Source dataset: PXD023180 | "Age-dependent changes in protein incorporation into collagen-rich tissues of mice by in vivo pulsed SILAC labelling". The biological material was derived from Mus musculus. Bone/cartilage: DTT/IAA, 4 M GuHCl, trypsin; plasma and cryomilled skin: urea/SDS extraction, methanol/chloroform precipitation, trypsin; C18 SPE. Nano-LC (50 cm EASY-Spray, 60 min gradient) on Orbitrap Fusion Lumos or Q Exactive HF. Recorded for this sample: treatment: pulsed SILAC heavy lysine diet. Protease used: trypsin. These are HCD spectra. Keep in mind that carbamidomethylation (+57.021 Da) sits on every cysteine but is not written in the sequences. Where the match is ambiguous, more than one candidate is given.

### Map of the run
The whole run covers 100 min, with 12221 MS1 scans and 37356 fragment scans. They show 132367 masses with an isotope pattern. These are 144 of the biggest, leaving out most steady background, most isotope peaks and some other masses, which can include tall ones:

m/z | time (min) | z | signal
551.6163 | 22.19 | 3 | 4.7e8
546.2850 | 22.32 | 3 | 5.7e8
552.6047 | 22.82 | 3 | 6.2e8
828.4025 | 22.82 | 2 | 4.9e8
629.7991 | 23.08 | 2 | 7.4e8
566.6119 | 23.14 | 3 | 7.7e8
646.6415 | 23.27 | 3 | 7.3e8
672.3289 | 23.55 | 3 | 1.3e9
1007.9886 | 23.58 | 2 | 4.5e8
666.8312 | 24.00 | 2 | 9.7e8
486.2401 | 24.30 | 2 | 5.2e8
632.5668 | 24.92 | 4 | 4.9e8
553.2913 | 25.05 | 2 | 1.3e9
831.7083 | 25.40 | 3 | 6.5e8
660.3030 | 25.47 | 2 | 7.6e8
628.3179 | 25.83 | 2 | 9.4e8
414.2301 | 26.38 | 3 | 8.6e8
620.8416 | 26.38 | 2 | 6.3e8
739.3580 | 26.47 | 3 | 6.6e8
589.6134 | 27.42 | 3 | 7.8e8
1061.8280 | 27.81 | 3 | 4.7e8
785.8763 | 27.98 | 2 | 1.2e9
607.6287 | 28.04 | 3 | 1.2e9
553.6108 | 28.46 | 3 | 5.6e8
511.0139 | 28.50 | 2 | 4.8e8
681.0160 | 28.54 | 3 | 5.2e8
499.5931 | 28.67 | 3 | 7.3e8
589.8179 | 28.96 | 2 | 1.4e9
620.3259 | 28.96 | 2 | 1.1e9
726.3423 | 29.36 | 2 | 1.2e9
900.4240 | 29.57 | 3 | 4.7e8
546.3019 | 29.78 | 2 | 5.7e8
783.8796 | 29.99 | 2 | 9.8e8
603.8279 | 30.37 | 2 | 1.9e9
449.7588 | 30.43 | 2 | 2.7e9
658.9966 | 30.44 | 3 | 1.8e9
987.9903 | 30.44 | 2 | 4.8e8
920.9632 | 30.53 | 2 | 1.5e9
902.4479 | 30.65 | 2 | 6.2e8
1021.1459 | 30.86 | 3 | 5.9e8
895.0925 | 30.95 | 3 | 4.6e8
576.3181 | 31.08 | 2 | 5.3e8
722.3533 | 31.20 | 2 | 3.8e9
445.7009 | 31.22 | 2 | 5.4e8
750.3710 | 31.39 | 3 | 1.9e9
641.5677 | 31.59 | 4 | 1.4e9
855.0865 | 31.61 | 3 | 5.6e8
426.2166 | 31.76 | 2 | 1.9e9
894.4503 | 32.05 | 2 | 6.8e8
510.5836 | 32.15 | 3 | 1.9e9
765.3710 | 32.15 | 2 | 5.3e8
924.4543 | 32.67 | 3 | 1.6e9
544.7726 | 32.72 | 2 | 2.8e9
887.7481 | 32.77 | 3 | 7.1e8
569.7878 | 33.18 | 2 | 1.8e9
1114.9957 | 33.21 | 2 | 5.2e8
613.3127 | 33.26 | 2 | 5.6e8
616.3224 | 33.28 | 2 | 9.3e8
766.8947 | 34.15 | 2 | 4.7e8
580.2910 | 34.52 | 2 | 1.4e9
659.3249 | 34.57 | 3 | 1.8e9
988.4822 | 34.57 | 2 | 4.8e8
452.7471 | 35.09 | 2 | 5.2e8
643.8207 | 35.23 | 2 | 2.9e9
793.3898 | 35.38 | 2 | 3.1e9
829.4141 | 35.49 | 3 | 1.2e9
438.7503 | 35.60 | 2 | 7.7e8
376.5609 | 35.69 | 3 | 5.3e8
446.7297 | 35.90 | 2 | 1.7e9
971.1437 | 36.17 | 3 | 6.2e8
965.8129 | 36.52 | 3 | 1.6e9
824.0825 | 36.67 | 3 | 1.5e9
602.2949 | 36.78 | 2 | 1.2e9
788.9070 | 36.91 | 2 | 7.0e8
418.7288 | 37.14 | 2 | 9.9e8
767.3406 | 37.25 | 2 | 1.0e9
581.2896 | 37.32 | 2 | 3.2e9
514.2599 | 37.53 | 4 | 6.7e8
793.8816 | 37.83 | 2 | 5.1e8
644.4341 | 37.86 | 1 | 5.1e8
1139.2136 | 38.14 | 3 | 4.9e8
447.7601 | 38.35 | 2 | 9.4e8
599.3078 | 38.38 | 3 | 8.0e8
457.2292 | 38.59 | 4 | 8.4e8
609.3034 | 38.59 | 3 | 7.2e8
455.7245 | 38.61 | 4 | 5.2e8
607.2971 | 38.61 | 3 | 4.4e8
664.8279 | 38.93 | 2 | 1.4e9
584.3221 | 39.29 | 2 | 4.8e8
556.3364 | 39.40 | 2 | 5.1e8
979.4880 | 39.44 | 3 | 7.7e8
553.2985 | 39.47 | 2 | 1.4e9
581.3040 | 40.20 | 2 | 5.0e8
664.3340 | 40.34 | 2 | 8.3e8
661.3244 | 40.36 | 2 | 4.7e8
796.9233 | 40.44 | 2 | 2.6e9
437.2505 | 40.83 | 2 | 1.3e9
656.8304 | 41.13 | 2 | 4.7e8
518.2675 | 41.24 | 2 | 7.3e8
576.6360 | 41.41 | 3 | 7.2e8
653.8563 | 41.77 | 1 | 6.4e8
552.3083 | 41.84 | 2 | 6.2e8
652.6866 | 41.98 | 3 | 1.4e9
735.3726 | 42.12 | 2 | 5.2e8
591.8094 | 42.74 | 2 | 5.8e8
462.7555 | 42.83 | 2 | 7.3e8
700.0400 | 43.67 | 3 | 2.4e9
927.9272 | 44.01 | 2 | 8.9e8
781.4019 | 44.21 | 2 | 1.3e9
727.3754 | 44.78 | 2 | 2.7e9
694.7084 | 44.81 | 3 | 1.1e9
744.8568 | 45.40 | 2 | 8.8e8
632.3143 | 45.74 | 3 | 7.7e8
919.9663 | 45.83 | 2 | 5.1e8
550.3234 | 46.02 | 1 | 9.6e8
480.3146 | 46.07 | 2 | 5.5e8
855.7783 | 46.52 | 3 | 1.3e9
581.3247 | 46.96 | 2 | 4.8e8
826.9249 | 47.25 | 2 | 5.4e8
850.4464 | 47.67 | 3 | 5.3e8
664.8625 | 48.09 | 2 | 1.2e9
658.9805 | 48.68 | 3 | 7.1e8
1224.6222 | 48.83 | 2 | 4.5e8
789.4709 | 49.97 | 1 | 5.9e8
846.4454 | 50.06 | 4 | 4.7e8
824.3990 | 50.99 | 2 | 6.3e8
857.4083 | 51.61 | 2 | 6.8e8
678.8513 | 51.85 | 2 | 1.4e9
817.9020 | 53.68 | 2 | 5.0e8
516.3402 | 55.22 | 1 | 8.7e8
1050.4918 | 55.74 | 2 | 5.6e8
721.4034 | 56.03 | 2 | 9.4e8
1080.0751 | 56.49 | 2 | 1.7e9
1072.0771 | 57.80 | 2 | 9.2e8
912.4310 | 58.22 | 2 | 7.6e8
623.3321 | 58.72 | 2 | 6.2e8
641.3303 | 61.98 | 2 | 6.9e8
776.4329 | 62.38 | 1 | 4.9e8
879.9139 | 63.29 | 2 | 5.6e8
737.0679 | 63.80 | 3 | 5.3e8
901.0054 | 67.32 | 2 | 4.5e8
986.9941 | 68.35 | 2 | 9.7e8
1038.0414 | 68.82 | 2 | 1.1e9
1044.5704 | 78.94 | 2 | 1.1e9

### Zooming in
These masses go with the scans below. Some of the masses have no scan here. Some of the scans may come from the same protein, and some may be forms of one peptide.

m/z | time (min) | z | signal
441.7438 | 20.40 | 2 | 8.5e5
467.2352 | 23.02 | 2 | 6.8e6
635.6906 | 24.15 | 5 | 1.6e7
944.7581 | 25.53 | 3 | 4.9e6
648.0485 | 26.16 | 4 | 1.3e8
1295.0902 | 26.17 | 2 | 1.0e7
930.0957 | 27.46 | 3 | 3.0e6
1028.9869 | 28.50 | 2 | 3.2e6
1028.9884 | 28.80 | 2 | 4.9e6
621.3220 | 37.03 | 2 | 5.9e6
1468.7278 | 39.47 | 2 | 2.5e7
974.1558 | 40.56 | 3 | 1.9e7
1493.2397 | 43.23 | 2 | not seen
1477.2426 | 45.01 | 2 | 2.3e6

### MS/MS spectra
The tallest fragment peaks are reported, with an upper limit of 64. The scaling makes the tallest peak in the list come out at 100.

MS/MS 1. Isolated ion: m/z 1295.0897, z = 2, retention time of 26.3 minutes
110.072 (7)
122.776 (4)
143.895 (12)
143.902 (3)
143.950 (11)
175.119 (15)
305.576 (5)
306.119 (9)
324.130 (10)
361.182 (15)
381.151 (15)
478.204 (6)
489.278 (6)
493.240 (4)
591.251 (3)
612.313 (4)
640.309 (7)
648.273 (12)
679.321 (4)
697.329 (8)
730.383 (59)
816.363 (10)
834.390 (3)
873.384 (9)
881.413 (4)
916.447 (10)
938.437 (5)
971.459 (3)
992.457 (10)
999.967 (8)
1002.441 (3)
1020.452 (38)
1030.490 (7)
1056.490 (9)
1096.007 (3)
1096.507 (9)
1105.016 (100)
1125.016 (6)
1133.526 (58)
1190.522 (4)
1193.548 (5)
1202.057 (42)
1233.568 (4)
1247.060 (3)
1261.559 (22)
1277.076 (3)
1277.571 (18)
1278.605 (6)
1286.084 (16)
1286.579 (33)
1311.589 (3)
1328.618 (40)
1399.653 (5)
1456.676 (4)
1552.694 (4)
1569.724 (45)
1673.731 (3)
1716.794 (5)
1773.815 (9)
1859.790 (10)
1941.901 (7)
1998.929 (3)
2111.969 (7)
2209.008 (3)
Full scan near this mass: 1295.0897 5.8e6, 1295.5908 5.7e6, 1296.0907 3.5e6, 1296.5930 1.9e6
Fragment ions: immonium H at 110.072; y1 at 175.119; b3-H2O at 306.119; b3 at 324.130; y3 at 361.182; b4 at 381.151; b5 at 478.204; y4 at 489.278; internal PP(ox)GPAG at 493.240; b6 at 591.251; b7 at 648.273; y7 at 730.383; b9 at 816.363; b10 at 873.384; y9 at 916.447; y20++ at 971.459; a11 at 992.457; y21++ at 999.967; b11-H2O at 1002.441; b11 at 1020.452; y10 at 1030.490; y22++ at 1056.490; y23-H2O++ at 1096.007; y23-NH3++ at 1096.507; y23++ at 1105.016; y24-NH3++ at 1125.016; y24++ at 1133.526; b13 at 1190.522; y25-NH3++ at 1193.548; y25++ at 1202.057; a14 at 1233.568; b14 at 1261.559; p-H2O++ at 1286.084; p-NH3++ at 1286.579; y13-NH3 at 1311.589; y13 at 1328.618; y14 at 1399.653; y15 at 1456.676; y16-NH3 at 1552.694; y16 at 1569.724; b18 at 1673.731; y17 at 1716.794; y18 at 1773.815; b20 at 1859.790; y20 at 1941.901; y21 at 1998.929; y22 at 2111.969; y23 at 2209.008
Top candidate: GEHGPP(ox)GPAGFP(ox)GAP(ox)GQNGEP(ox)GAKGER
Assignment confidence: 75%
Other candidates: -
Protein: Collagen alpha-1(III) chain (Col3a1, P08121), if the peptide is right

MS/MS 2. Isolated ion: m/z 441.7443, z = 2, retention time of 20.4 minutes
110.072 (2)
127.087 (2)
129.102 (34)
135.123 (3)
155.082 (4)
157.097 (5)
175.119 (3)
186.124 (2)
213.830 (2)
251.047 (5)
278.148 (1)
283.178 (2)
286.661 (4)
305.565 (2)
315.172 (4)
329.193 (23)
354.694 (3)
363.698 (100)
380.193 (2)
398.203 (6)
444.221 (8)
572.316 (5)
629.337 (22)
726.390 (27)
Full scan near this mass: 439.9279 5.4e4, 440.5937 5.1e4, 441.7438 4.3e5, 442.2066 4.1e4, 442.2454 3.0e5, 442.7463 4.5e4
Fragment ions: internal PG-CO at 127.087; a2 at 129.102; internal PG at 155.082; b2 at 157.097; y1 at 175.119; internal GK at 186.124; y5-NH3++ at 278.148; internal PGK at 283.178; y5++ at 286.661; y6++ at 315.172; y3 at 329.193; y7++ at 363.698; internal PGKD at 398.203; y4 at 444.221; y5 at 572.316; y6 at 629.337; y7 at 726.390
Top candidate: GVPGKDGPR
Assignment confidence: 99%
Other candidates: -
Protein: Collagen alpha-1(III) chain (Col3a1, P08121)

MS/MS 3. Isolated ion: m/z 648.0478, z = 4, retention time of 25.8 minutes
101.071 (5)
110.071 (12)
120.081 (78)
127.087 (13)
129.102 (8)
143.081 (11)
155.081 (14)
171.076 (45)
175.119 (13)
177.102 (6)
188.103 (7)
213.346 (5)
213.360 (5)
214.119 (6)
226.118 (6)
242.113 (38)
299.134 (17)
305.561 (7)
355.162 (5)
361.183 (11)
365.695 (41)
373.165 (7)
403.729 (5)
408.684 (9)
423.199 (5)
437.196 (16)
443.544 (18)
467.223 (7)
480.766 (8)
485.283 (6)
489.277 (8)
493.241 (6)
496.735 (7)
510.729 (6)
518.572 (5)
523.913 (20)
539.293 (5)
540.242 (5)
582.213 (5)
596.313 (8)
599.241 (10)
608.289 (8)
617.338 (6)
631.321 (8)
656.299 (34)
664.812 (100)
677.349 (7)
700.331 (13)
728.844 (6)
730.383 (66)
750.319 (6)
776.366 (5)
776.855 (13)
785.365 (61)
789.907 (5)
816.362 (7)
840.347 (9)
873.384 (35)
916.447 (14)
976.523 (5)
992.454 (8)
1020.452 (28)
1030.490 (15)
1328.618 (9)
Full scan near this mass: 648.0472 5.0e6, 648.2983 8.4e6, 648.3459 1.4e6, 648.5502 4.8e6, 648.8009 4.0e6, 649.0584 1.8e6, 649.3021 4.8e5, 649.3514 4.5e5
Fragment ions: immonium Q at 101.071; immonium H at 110.071; immonium F at 120.081; internal GP-CO at 127.087; internal P(ox)G-CO at 143.081; internal GP at 155.081; internal P(ox)G at 171.076; y1 at 175.119; internal GPA at 226.118; internal P(ox)GA at 242.113; internal P(ox)GQ at 299.134; internal P(ox)GAP(ox) at 355.162; y3 at 361.183; y7++ at 365.695; b8++ at 373.165; b9++ at 408.684; b10++ at 437.196; y13+++ at 443.544; y14+++ at 467.223; y4 at 489.277; internal PP(ox)GPAG at 493.241; b11++ at 510.729; y16+++ at 523.913; internal P(ox)GAP(ox)GQ at 540.242; internal P(ox)GQNGE at 599.241; y12++ at 608.289; y6 at 617.338; y13-NH3++ at 656.299; y13++ at 664.812; y14++ at 700.331; y15++ at 728.844; y7 at 730.383; y16-H2O++ at 776.366; y16-NH3++ at 776.855; y16++ at 785.365; b9 at 816.362; b10 at 873.384; y9 at 916.447; a11 at 992.454; b11 at 1020.452; y10 at 1030.490; y13 at 1328.618
Top candidate: GEHGPP(ox)GPAGFP(ox)GAP(ox)GQNGEP(ox)GAKGER
Assignment confidence: 60%
Other candidates: -
Protein: Collagen alpha-1(III) chain (Col3a1, P08121), if the peptide is right

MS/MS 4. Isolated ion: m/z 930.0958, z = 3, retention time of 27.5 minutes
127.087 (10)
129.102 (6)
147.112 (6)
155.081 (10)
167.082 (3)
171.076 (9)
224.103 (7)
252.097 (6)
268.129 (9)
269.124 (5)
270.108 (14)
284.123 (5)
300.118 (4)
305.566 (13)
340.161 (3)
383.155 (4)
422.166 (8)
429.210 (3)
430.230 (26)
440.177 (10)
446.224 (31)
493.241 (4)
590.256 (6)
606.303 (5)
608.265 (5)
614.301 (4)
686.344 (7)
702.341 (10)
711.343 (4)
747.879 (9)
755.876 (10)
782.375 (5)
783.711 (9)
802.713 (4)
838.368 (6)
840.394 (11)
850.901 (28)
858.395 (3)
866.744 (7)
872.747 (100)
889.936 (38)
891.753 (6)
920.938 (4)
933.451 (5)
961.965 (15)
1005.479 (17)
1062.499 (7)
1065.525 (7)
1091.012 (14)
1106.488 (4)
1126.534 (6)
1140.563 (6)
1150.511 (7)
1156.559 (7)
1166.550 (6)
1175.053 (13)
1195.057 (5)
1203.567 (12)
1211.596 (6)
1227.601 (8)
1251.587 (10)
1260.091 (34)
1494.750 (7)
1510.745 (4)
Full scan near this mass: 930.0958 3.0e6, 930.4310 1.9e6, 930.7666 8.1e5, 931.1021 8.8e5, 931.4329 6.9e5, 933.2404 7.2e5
Fragment ions: internal GP-CO at 127.087; y1-H2O at 129.102; y1 at 147.112; internal GP at 155.081; internal P(ox)G at 171.076; b3-H2O at 252.097; internal GPP(ox) at 268.129; b3 at 270.108; internal PGE at 284.123; internal PAGN at 340.161; b4 at 383.155; b5-H2O at 422.166; y4 at 430.230; b5 at 440.177; internal PP(ox)GPAG at 493.241; b7-H2O at 590.256; y13++ at 606.303; b7 at 608.265; y7 at 686.344; y16++ at 747.879; y28+++ at 840.394; y9 at 858.395; y29+++ at 872.747; y19++ at 889.936; y30+++ at 891.753; y20++ at 933.451; y21++ at 961.965; y22++ at 1005.479; y23++ at 1062.499; y11-H2O at 1065.525; y24++ at 1091.012; y25++ at 1126.534; y12 at 1140.563; y26-NH3++ at 1166.550; y26++ at 1175.053; y27-NH3++ at 1195.057; y27++ at 1203.567; y13 at 1211.596; y28-NH3++ at 1251.587; y28++ at 1260.091; y16 at 1494.750
Top candidate: DGPP(ox)GPAGNSGSP(ox)GNP(ox)GIAGPKGDAGQPGEK
Assignment confidence: 70%
Other candidates: -
Protein: Collagen alpha-1(III) chain (Col3a1, P08121), if the peptide is right

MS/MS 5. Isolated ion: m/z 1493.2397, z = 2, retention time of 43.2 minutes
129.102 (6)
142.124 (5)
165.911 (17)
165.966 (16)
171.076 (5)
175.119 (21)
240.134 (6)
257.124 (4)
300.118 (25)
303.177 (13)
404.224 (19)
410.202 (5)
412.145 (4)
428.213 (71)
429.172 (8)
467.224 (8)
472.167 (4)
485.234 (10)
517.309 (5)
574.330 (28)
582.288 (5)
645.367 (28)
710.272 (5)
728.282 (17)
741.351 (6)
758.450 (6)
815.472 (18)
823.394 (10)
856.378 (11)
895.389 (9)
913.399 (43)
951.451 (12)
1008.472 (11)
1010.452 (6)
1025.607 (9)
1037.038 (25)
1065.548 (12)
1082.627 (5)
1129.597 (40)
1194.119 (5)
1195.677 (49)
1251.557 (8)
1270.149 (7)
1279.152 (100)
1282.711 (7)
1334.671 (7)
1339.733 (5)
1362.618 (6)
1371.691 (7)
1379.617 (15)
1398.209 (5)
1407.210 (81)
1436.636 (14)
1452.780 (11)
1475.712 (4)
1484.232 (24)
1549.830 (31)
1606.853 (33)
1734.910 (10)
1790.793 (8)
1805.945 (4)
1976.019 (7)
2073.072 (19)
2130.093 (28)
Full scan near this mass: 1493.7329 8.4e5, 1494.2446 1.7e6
Fragment ions: internal P(ox)G at 171.076; y1 at 175.119; internal AGQ at 257.124; internal P(ox)GE at 300.118; y3 at 303.177; y4 at 404.224; b5-NH3 at 412.145; internal P(ox)GEK at 428.213; b5 at 429.172; internal PP(ox)GAQ at 467.224; internal P(ox)GEKG at 485.234; y5 at 517.309; y6 at 574.330; internal P(ox)GEKGP at 582.288; y7 at 645.367; b8-H2O at 710.272; b8 at 728.282; y8 at 758.450; y9 at 815.472; b9 at 856.378; b10-H2O at 895.389; b10 at 913.399; b11 at 1010.452; y11 at 1025.607; y23++ at 1037.038; y24++ at 1065.548; y12 at 1082.627; y25++ at 1129.597; y26++ at 1194.119; y13 at 1195.677; b14 at 1251.557; y28-H2O++ at 1270.149; y28++ at 1279.152; y14 at 1282.711; y29-NH3++ at 1334.671; y15 at 1339.733; y30++ at 1371.691; b15 at 1379.617; y31-H2O++ at 1398.209; y31++ at 1407.210; b16 at 1436.636; y16 at 1452.780; p-H2O++ at 1484.232; y17 at 1549.830; y18 at 1606.853; y19 at 1734.910; b20 at 1790.793; y20 at 1805.945; y22 at 1976.019; y23 at 2073.072; y24 at 2130.093
Top candidate: GDAGQP(ox)GEKGPP(ox)GAQGPP(ox)GSP(ox)GPLGIAGLTGAR
Assignment confidence: 70%
Other candidates: -
Protein: Collagen alpha-1(III) chain (Col3a1, P08121), if the peptide is right

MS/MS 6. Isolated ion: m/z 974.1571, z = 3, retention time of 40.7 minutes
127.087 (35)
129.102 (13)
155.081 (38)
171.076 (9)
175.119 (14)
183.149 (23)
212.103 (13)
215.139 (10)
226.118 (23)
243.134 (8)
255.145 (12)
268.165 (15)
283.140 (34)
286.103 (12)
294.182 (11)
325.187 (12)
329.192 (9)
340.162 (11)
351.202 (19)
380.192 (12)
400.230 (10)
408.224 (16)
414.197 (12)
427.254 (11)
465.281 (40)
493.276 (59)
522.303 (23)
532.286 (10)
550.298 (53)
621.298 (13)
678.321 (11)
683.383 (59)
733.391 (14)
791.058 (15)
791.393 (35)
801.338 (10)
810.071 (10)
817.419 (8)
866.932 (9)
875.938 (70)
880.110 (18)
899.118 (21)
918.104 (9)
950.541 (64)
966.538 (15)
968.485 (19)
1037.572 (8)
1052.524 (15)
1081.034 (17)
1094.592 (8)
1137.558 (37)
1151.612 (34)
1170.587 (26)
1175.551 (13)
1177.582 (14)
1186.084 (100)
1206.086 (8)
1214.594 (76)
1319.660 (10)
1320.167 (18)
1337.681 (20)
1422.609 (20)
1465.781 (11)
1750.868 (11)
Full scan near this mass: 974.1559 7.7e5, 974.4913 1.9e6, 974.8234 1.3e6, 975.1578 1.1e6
Fragment ions: a2 at 127.087; b2 at 155.081; internal P(ox)G at 171.076; y1 at 175.119; b3 at 226.118; y2-NH3 at 255.145; internal GPI at 268.165; b4 at 283.140; internal P(ox)GD at 286.103; internal GPIG at 325.187; y3 at 329.192; b5 at 380.192; y4 at 400.230; internal P(ox)GDK at 414.197; a6 at 465.281; b6 at 493.276; a7 at 522.303; b7-H2O at 532.286; b7 at 550.298; y7 at 683.383; y16++ at 733.391; b10 at 817.419; y19-H2O++ at 866.932; y19++ at 875.938; y30+++ at 899.118; y10 at 950.541; y21++ at 968.485; y11 at 1037.572; y23++ at 1052.524; y24++ at 1081.034; y12 at 1094.592; y25++ at 1137.558; y13 at 1151.612; b14 at 1170.587; y26-NH3++ at 1177.582; y26++ at 1186.084; y27-NH3++ at 1206.086; y27++ at 1214.594; y29++ at 1319.660; y29++ isotope at 1320.167; y15 at 1337.681; y16 at 1465.781; y19 at 1750.868
Top candidate: GPAGPIGPP(ox)GPAGQP(ox)GDKGEGGSPGLP(ox)GIAGPR
Assignment confidence: 75%
Other candidates: -
Protein: Collagen alpha-1(III) chain (Col3a1, P08121), if the peptide is right

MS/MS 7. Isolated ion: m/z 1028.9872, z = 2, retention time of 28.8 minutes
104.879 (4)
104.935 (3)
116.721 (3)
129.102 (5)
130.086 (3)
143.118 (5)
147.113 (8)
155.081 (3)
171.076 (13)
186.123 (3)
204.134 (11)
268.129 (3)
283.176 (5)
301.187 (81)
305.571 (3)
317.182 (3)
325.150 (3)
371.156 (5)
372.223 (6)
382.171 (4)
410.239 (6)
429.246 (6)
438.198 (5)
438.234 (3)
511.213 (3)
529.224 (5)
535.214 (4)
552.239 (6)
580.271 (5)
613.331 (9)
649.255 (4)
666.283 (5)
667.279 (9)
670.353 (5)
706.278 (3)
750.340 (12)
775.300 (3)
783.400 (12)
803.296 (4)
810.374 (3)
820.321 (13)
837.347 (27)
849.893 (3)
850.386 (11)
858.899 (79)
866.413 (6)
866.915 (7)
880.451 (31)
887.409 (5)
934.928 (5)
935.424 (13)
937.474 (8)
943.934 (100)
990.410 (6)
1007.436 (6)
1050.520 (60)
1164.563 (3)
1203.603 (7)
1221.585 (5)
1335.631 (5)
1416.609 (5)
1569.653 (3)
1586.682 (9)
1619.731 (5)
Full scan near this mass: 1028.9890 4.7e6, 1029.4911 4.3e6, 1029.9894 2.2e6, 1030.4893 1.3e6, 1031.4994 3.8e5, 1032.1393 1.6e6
Fragment ions: y1-H2O at 129.102; y1-NH3 at 130.086; a2 at 143.118; y1 at 147.113; internal GP at 155.081; internal P(ox)G at 171.076; y2-H2O at 186.123; y2 at 204.134; internal P(ox)GP at 268.129; y3-H2O at 283.176; y3 at 301.187; internal GPP(ox)G at 325.150; y4 at 372.223; internal PP(ox)GN at 382.171; a5 at 410.239; y5 at 429.246; internal P(ox)GPP(ox)G at 438.198; b5 at 438.234; internal P(ox)GPP(ox)GN at 552.239; y7 at 613.331; y8 at 670.353; y9 at 783.400; y18++ at 810.374; y19-H2O++ at 849.893; y19-NH3++ at 850.386; y19++ at 858.899; y10 at 880.451; y20++ at 887.409; y21-H2O++ at 934.928; y21-NH3++ at 935.424; y11 at 937.474; y21++ at 943.934; y12 at 1050.520; y13 at 1164.563; y14 at 1221.585; y15 at 1335.631; y18 at 1619.731
Top candidate: GLP(ox)GPP(ox)GNNGNP(ox)GPP(ox)GPSGAPGK
Assignment confidence: 75%
Other candidates: -
Protein: Collagen alpha-1(III) chain (Col3a1, P08121), if the peptide is right

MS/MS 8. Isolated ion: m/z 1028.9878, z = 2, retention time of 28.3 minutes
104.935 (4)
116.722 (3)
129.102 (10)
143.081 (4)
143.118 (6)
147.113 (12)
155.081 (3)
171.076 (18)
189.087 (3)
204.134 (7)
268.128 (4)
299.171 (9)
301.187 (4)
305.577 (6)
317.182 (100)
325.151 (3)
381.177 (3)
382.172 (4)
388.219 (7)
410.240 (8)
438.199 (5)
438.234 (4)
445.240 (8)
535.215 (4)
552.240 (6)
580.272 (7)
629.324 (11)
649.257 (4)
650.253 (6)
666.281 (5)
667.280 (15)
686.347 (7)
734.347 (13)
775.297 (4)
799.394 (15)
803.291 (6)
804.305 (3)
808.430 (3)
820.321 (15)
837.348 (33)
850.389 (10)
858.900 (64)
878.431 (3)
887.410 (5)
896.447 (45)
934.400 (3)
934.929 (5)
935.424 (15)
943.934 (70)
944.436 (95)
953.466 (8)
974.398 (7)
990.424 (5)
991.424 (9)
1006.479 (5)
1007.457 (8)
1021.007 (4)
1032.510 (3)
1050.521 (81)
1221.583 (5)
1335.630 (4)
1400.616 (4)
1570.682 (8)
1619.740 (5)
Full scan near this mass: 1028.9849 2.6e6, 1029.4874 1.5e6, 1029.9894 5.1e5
Fragment ions: y1-H2O at 129.102; internal P(ox)G-CO at 143.081; a2 at 143.118; y1 at 147.113; internal GP at 155.081; internal P(ox)G at 171.076; y2 at 204.134; internal P(ox)GP at 268.128; y3-H2O at 299.171; y3 at 317.182; internal GPP(ox)G at 325.151; internal P(ox)GPP(ox) at 381.177; internal PP(ox)GN at 382.172; y4 at 388.219; a5 at 410.240; internal P(ox)GPP(ox)G at 438.199; b5 at 438.234; y5 at 445.240; internal P(ox)GPP(ox)GN at 552.240; y7 at 629.324; y8 at 686.347; y9 at 799.394; y19-NH3++ at 850.389; y19++ at 858.900; y10-H2O at 878.431; y20++ at 887.410; y10 at 896.447; y21-H2O++ at 934.929; y21-NH3++ at 935.424; y21++ at 943.934; y21++ isotope at 944.436; y11 at 953.466; b11-NH3 at 990.424; b11 at 1007.457; y12-H2O at 1032.510; y12 at 1050.521; y14 at 1221.583; y15 at 1335.630; y18 at 1619.740
Top candidate: GLP(ox)GPP(ox)GNNGNPGPP(ox)GPSGAP(ox)GK
Assignment confidence: 75%
Other candidates: -
Protein: Collagen alpha-1(III) chain (Col3a1, P08121), if the peptide is right

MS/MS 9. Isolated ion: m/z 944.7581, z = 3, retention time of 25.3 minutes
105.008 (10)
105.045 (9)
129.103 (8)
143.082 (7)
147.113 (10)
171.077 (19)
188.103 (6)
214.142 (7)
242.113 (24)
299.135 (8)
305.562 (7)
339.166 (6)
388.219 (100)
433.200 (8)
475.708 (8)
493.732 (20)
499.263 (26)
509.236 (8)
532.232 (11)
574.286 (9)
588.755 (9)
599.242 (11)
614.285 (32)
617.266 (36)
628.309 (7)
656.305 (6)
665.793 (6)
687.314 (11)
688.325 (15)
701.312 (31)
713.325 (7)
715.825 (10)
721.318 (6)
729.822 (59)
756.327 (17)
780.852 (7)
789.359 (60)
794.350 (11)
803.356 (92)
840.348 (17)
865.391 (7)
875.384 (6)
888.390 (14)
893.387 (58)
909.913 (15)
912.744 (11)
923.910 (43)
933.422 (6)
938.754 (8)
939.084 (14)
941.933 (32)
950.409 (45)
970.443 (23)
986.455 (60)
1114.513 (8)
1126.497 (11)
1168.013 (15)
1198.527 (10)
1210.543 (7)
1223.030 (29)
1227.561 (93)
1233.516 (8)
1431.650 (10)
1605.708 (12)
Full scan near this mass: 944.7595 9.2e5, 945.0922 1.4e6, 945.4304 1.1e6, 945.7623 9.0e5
Fragment ions: y1-H2O at 129.103; internal GP(ox)-CO at 143.082; y1 at 147.113; internal GP(ox) at 171.077; internal P(ox)GA at 242.113; internal P(ox)GQ at 299.135; internal P(ox)GPA at 339.166; y4 at 388.219; b10++ at 475.708; y10++ at 493.732; internal P(ox)P(ox)GPAG at 509.236; b11++ at 532.232; y6 at 574.286; b12++ at 588.755; internal P(ox)GQNGE at 599.242; y13++ at 614.285; b13++ at 617.266; b14++ at 665.793; y7 at 688.325; b15++ at 701.312; b16++ at 729.822; b8 at 756.327; b17-H2O++ at 794.350; b17++ at 803.356; a9 at 865.391; b9-H2O at 875.384; b19++ at 888.390; b9 at 893.387; b20++ at 923.910; y20-NH3++ at 933.422; p-H2O+++ at 938.754; p-NH3+++ at 939.084; y20++ at 941.933; b10 at 950.409; y21++ at 970.443; y10 at 986.455; y12 at 1114.513; y13-NH3 at 1210.543; b26++ at 1223.030; y13 at 1227.561; b13 at 1233.516; y15 at 1431.650; b17 at 1605.708
Top candidate: GGP(ox)GERGEHGP(ox)P(ox)GPAGFP(ox)GAP(ox)GQNGEP(ox)GAK
Assignment confidence: 65%
Other candidates: -
Protein: Collagen alpha-1(III) chain (Col3a1, P08121), if the peptide is right

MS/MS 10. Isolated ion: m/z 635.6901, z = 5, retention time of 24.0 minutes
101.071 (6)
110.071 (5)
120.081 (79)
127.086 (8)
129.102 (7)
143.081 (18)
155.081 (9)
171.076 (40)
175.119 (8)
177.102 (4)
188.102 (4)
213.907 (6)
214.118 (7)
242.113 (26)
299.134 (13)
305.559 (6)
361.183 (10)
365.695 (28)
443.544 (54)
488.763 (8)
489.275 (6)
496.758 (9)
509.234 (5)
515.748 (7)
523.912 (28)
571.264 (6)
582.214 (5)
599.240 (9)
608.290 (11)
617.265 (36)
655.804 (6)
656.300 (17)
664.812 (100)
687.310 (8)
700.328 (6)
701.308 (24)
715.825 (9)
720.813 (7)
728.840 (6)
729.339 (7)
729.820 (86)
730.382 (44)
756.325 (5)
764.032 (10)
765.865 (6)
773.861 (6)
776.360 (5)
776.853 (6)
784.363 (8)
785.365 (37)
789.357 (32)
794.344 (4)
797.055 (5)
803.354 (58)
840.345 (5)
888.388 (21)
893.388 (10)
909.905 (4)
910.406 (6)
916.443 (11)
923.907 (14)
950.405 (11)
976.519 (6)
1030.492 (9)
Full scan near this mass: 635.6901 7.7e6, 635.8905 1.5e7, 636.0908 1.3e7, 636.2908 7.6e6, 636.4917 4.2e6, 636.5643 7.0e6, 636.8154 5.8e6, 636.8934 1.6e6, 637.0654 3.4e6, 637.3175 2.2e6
Fragment ions: immonium Q at 101.071; immonium H at 110.071; immonium F at 120.081; internal GP-CO at 127.086; internal GP(ox)-CO at 143.081; internal GP at 155.081; internal GP(ox) at 171.076; y1 at 175.119; internal P(ox)GA at 242.113; internal P(ox)GQ at 299.134; y3 at 361.183; y7++ at 365.695; y13+++ at 443.544; y4 at 489.275; internal P(ox)P(ox)GPAG at 509.234; y10++ at 515.748; y16+++ at 523.912; y11-NH3++ at 571.264; internal P(ox)GQNGE at 599.240; y12++ at 608.290; b13++ at 617.265; y13-H2O++ at 655.804; y13-NH3++ at 656.300; y13++ at 664.812; y14++ at 700.328; b15++ at 701.308; b16-H2O++ at 720.813; y15++ at 728.840; y15++ isotope at 729.339; b16++ at 729.820; y7 at 730.382; b8 at 756.325; y16-H2O++ at 776.360; y16-NH3++ at 776.853; y16++ at 785.365; b17-H2O++ at 794.344; b17++ at 803.354; b19++ at 888.388; b9 at 893.388; y9 at 916.443; b20++ at 923.907; b10 at 950.405; y10 at 1030.492
Top candidate: GGP(ox)GERGEHGP(ox)P(ox)GPAGFP(ox)GAP(ox)GQNGEP(ox)GAKGER
Assignment confidence: 65%
Other candidates: -
Protein: Collagen alpha-1(III) chain (Col3a1, P08121), if the peptide is right

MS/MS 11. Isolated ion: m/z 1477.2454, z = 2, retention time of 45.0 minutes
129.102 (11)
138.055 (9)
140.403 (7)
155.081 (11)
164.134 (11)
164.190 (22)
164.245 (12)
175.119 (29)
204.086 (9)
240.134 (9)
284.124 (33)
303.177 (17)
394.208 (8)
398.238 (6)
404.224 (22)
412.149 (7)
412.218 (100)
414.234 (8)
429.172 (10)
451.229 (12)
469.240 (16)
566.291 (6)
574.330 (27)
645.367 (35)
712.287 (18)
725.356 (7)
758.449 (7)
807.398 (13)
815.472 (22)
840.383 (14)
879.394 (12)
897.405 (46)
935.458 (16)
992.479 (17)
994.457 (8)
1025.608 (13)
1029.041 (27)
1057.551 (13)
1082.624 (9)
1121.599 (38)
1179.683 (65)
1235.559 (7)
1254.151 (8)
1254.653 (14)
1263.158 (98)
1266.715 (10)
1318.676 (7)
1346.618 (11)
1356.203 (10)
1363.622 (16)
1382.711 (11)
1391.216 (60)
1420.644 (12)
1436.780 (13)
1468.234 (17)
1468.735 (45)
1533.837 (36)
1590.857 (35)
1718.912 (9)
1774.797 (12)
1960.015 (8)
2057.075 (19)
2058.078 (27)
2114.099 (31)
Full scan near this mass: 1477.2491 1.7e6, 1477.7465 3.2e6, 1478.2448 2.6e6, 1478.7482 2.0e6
Fragment ions: internal PG at 155.081; y1 at 175.119; internal PGE at 284.124; y3 at 303.177; y4 at 404.224; b5-NH3 at 412.149; internal PGEK at 412.218; b5 at 429.172; internal PGEKG at 469.240; internal PGEKGP at 566.291; y6 at 574.330; y7 at 645.367; b8 at 712.287; y8 at 758.449; y9 at 815.472; b9 at 840.383; b10-H2O at 879.394; b10 at 897.405; b11 at 994.457; y11 at 1025.608; y23++ at 1029.041; y24++ at 1057.551; y12 at 1082.624; y25++ at 1121.599; y13 at 1179.683; b14 at 1235.559; y28-H2O++ at 1254.151; y28-NH3++ at 1254.653; y28++ at 1263.158; y14 at 1266.715; y29-NH3++ at 1318.676; b15 at 1363.622; y31-NH3++ at 1382.711; y31++ at 1391.216; b16 at 1420.644; y16 at 1436.780; p-H2O++ at 1468.234; p-NH3++ at 1468.735; y17 at 1533.837; y18 at 1590.857; y19 at 1718.912; b20 at 1774.797; y22 at 1960.015; y23 at 2057.075; y23 isotope at 2058.078; y24 at 2114.099
Top candidate: GDAGQPGEKGPP(ox)GAQGPP(ox)GSPGPLGIAGLTGAR
Assignment confidence: 70%
Other candidates: -
Protein: Collagen alpha-1(III) chain (Col3a1, P08121), if the peptide is right

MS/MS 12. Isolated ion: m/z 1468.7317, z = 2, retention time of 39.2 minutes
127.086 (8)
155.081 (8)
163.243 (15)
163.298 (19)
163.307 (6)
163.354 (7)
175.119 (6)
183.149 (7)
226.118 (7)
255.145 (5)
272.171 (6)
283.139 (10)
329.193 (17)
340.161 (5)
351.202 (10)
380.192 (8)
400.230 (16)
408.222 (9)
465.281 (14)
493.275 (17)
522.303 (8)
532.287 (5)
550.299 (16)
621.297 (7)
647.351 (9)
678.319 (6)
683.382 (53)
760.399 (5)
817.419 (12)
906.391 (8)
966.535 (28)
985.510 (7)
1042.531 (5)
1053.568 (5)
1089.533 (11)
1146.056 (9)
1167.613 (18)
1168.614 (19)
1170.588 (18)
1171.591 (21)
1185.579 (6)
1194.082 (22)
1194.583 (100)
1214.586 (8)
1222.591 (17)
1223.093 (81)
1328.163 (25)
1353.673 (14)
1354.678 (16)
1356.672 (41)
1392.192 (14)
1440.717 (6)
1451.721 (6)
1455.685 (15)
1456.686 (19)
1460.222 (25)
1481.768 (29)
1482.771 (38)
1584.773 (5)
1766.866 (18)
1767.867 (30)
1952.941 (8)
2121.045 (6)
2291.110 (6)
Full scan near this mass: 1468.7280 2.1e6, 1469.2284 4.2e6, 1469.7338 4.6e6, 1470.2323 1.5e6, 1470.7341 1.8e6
Fragment ions: a2 at 127.086; b2 at 155.081; y1 at 175.119; b3 at 226.118; y2-NH3 at 255.145; y2 at 272.171; b4 at 283.139; y3 at 329.193; b5 at 380.192; y4 at 400.230; a6 at 465.281; b6 at 493.275; a7 at 522.303; b7-H2O at 532.287; b7 at 550.299; b8 at 647.351; y7 at 683.382; b9 at 760.399; b10 at 817.419; y10 at 966.535; b12 at 985.510; b13 at 1042.531; y11 at 1053.568; y13 at 1167.613; y13 isotope at 1168.614; b14 at 1170.588; b14 isotope at 1171.591; y26-NH3++ at 1185.579; y26++ at 1194.082; y27++ at 1222.591; y15 at 1353.673; y15 isotope at 1354.678; b17 at 1455.685; b17 isotope at 1456.686; p-NH3++ at 1460.222; y16 at 1481.768; y16 isotope at 1482.771; y19 at 1766.866; y19 isotope at 1767.867
Top candidate: GPAGPIGPP(ox)GPAGQP(ox)GDKGEGGSP(ox)GLP(ox)GIAGPR
Assignment confidence: 75%
Other candidates: -
Protein: Collagen alpha-1(III) chain (Col3a1, P08121), if the peptide is right

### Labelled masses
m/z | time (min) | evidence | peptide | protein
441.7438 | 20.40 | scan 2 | GVPGKDGPR | Col3a1
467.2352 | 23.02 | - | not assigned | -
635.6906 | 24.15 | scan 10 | GGP(ox)GERGEHGP(ox)P(ox)GPAGFP(ox)GAP(ox)GQNGEP(ox)GAKGER (uncertain) | Col3a1, if the peptide is right
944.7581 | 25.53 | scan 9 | GGP(ox)GERGEHGP(ox)P(ox)GPAGFP(ox)GAP(ox)GQNGEP(ox)GAK (uncertain) | Col3a1, if the peptide is right
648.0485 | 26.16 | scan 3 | GEHGPP(ox)GPAGFP(ox)GAP(ox)GQNGEP(ox)GAKGER (uncertain) | Col3a1, if the peptide is right
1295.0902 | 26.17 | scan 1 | GEHGPP(ox)GPAGFP(ox)GAP(ox)GQNGEP(ox)GAKGER (uncertain) | Col3a1, if the peptide is right
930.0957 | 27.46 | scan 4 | DGPP(ox)GPAGNSGSP(ox)GNP(ox)GIAGPKGDAGQPGEK (uncertain) | Col3a1, if the peptide is right
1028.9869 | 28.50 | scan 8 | GLP(ox)GPP(ox)GNNGNPGPP(ox)GPSGAP(ox)GK (uncertain) | Col3a1, if the peptide is right
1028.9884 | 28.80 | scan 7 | GLP(ox)GPP(ox)GNNGNP(ox)GPP(ox)GPSGAPGK (uncertain) | Col3a1, if the peptide is right
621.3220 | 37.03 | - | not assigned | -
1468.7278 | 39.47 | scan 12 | GPAGPIGPP(ox)GPAGQP(ox)GDKGEGGSP(ox)GLP(ox)GIAGPR (uncertain) | Col3a1, if the peptide is right
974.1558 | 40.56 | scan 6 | GPAGPIGPP(ox)GPAGQP(ox)GDKGEGGSPGLP(ox)GIAGPR (uncertain) | Col3a1, if the peptide is right
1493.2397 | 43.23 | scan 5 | GDAGQP(ox)GEKGPP(ox)GAQGPP(ox)GSP(ox)GPLGIAGLTGAR (uncertain) | Col3a1, if the peptide is right
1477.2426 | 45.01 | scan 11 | GDAGQPGEKGPP(ox)GAQGPP(ox)GSPGPLGIAGLTGAR (uncertain) | Col3a1, if the peptide is right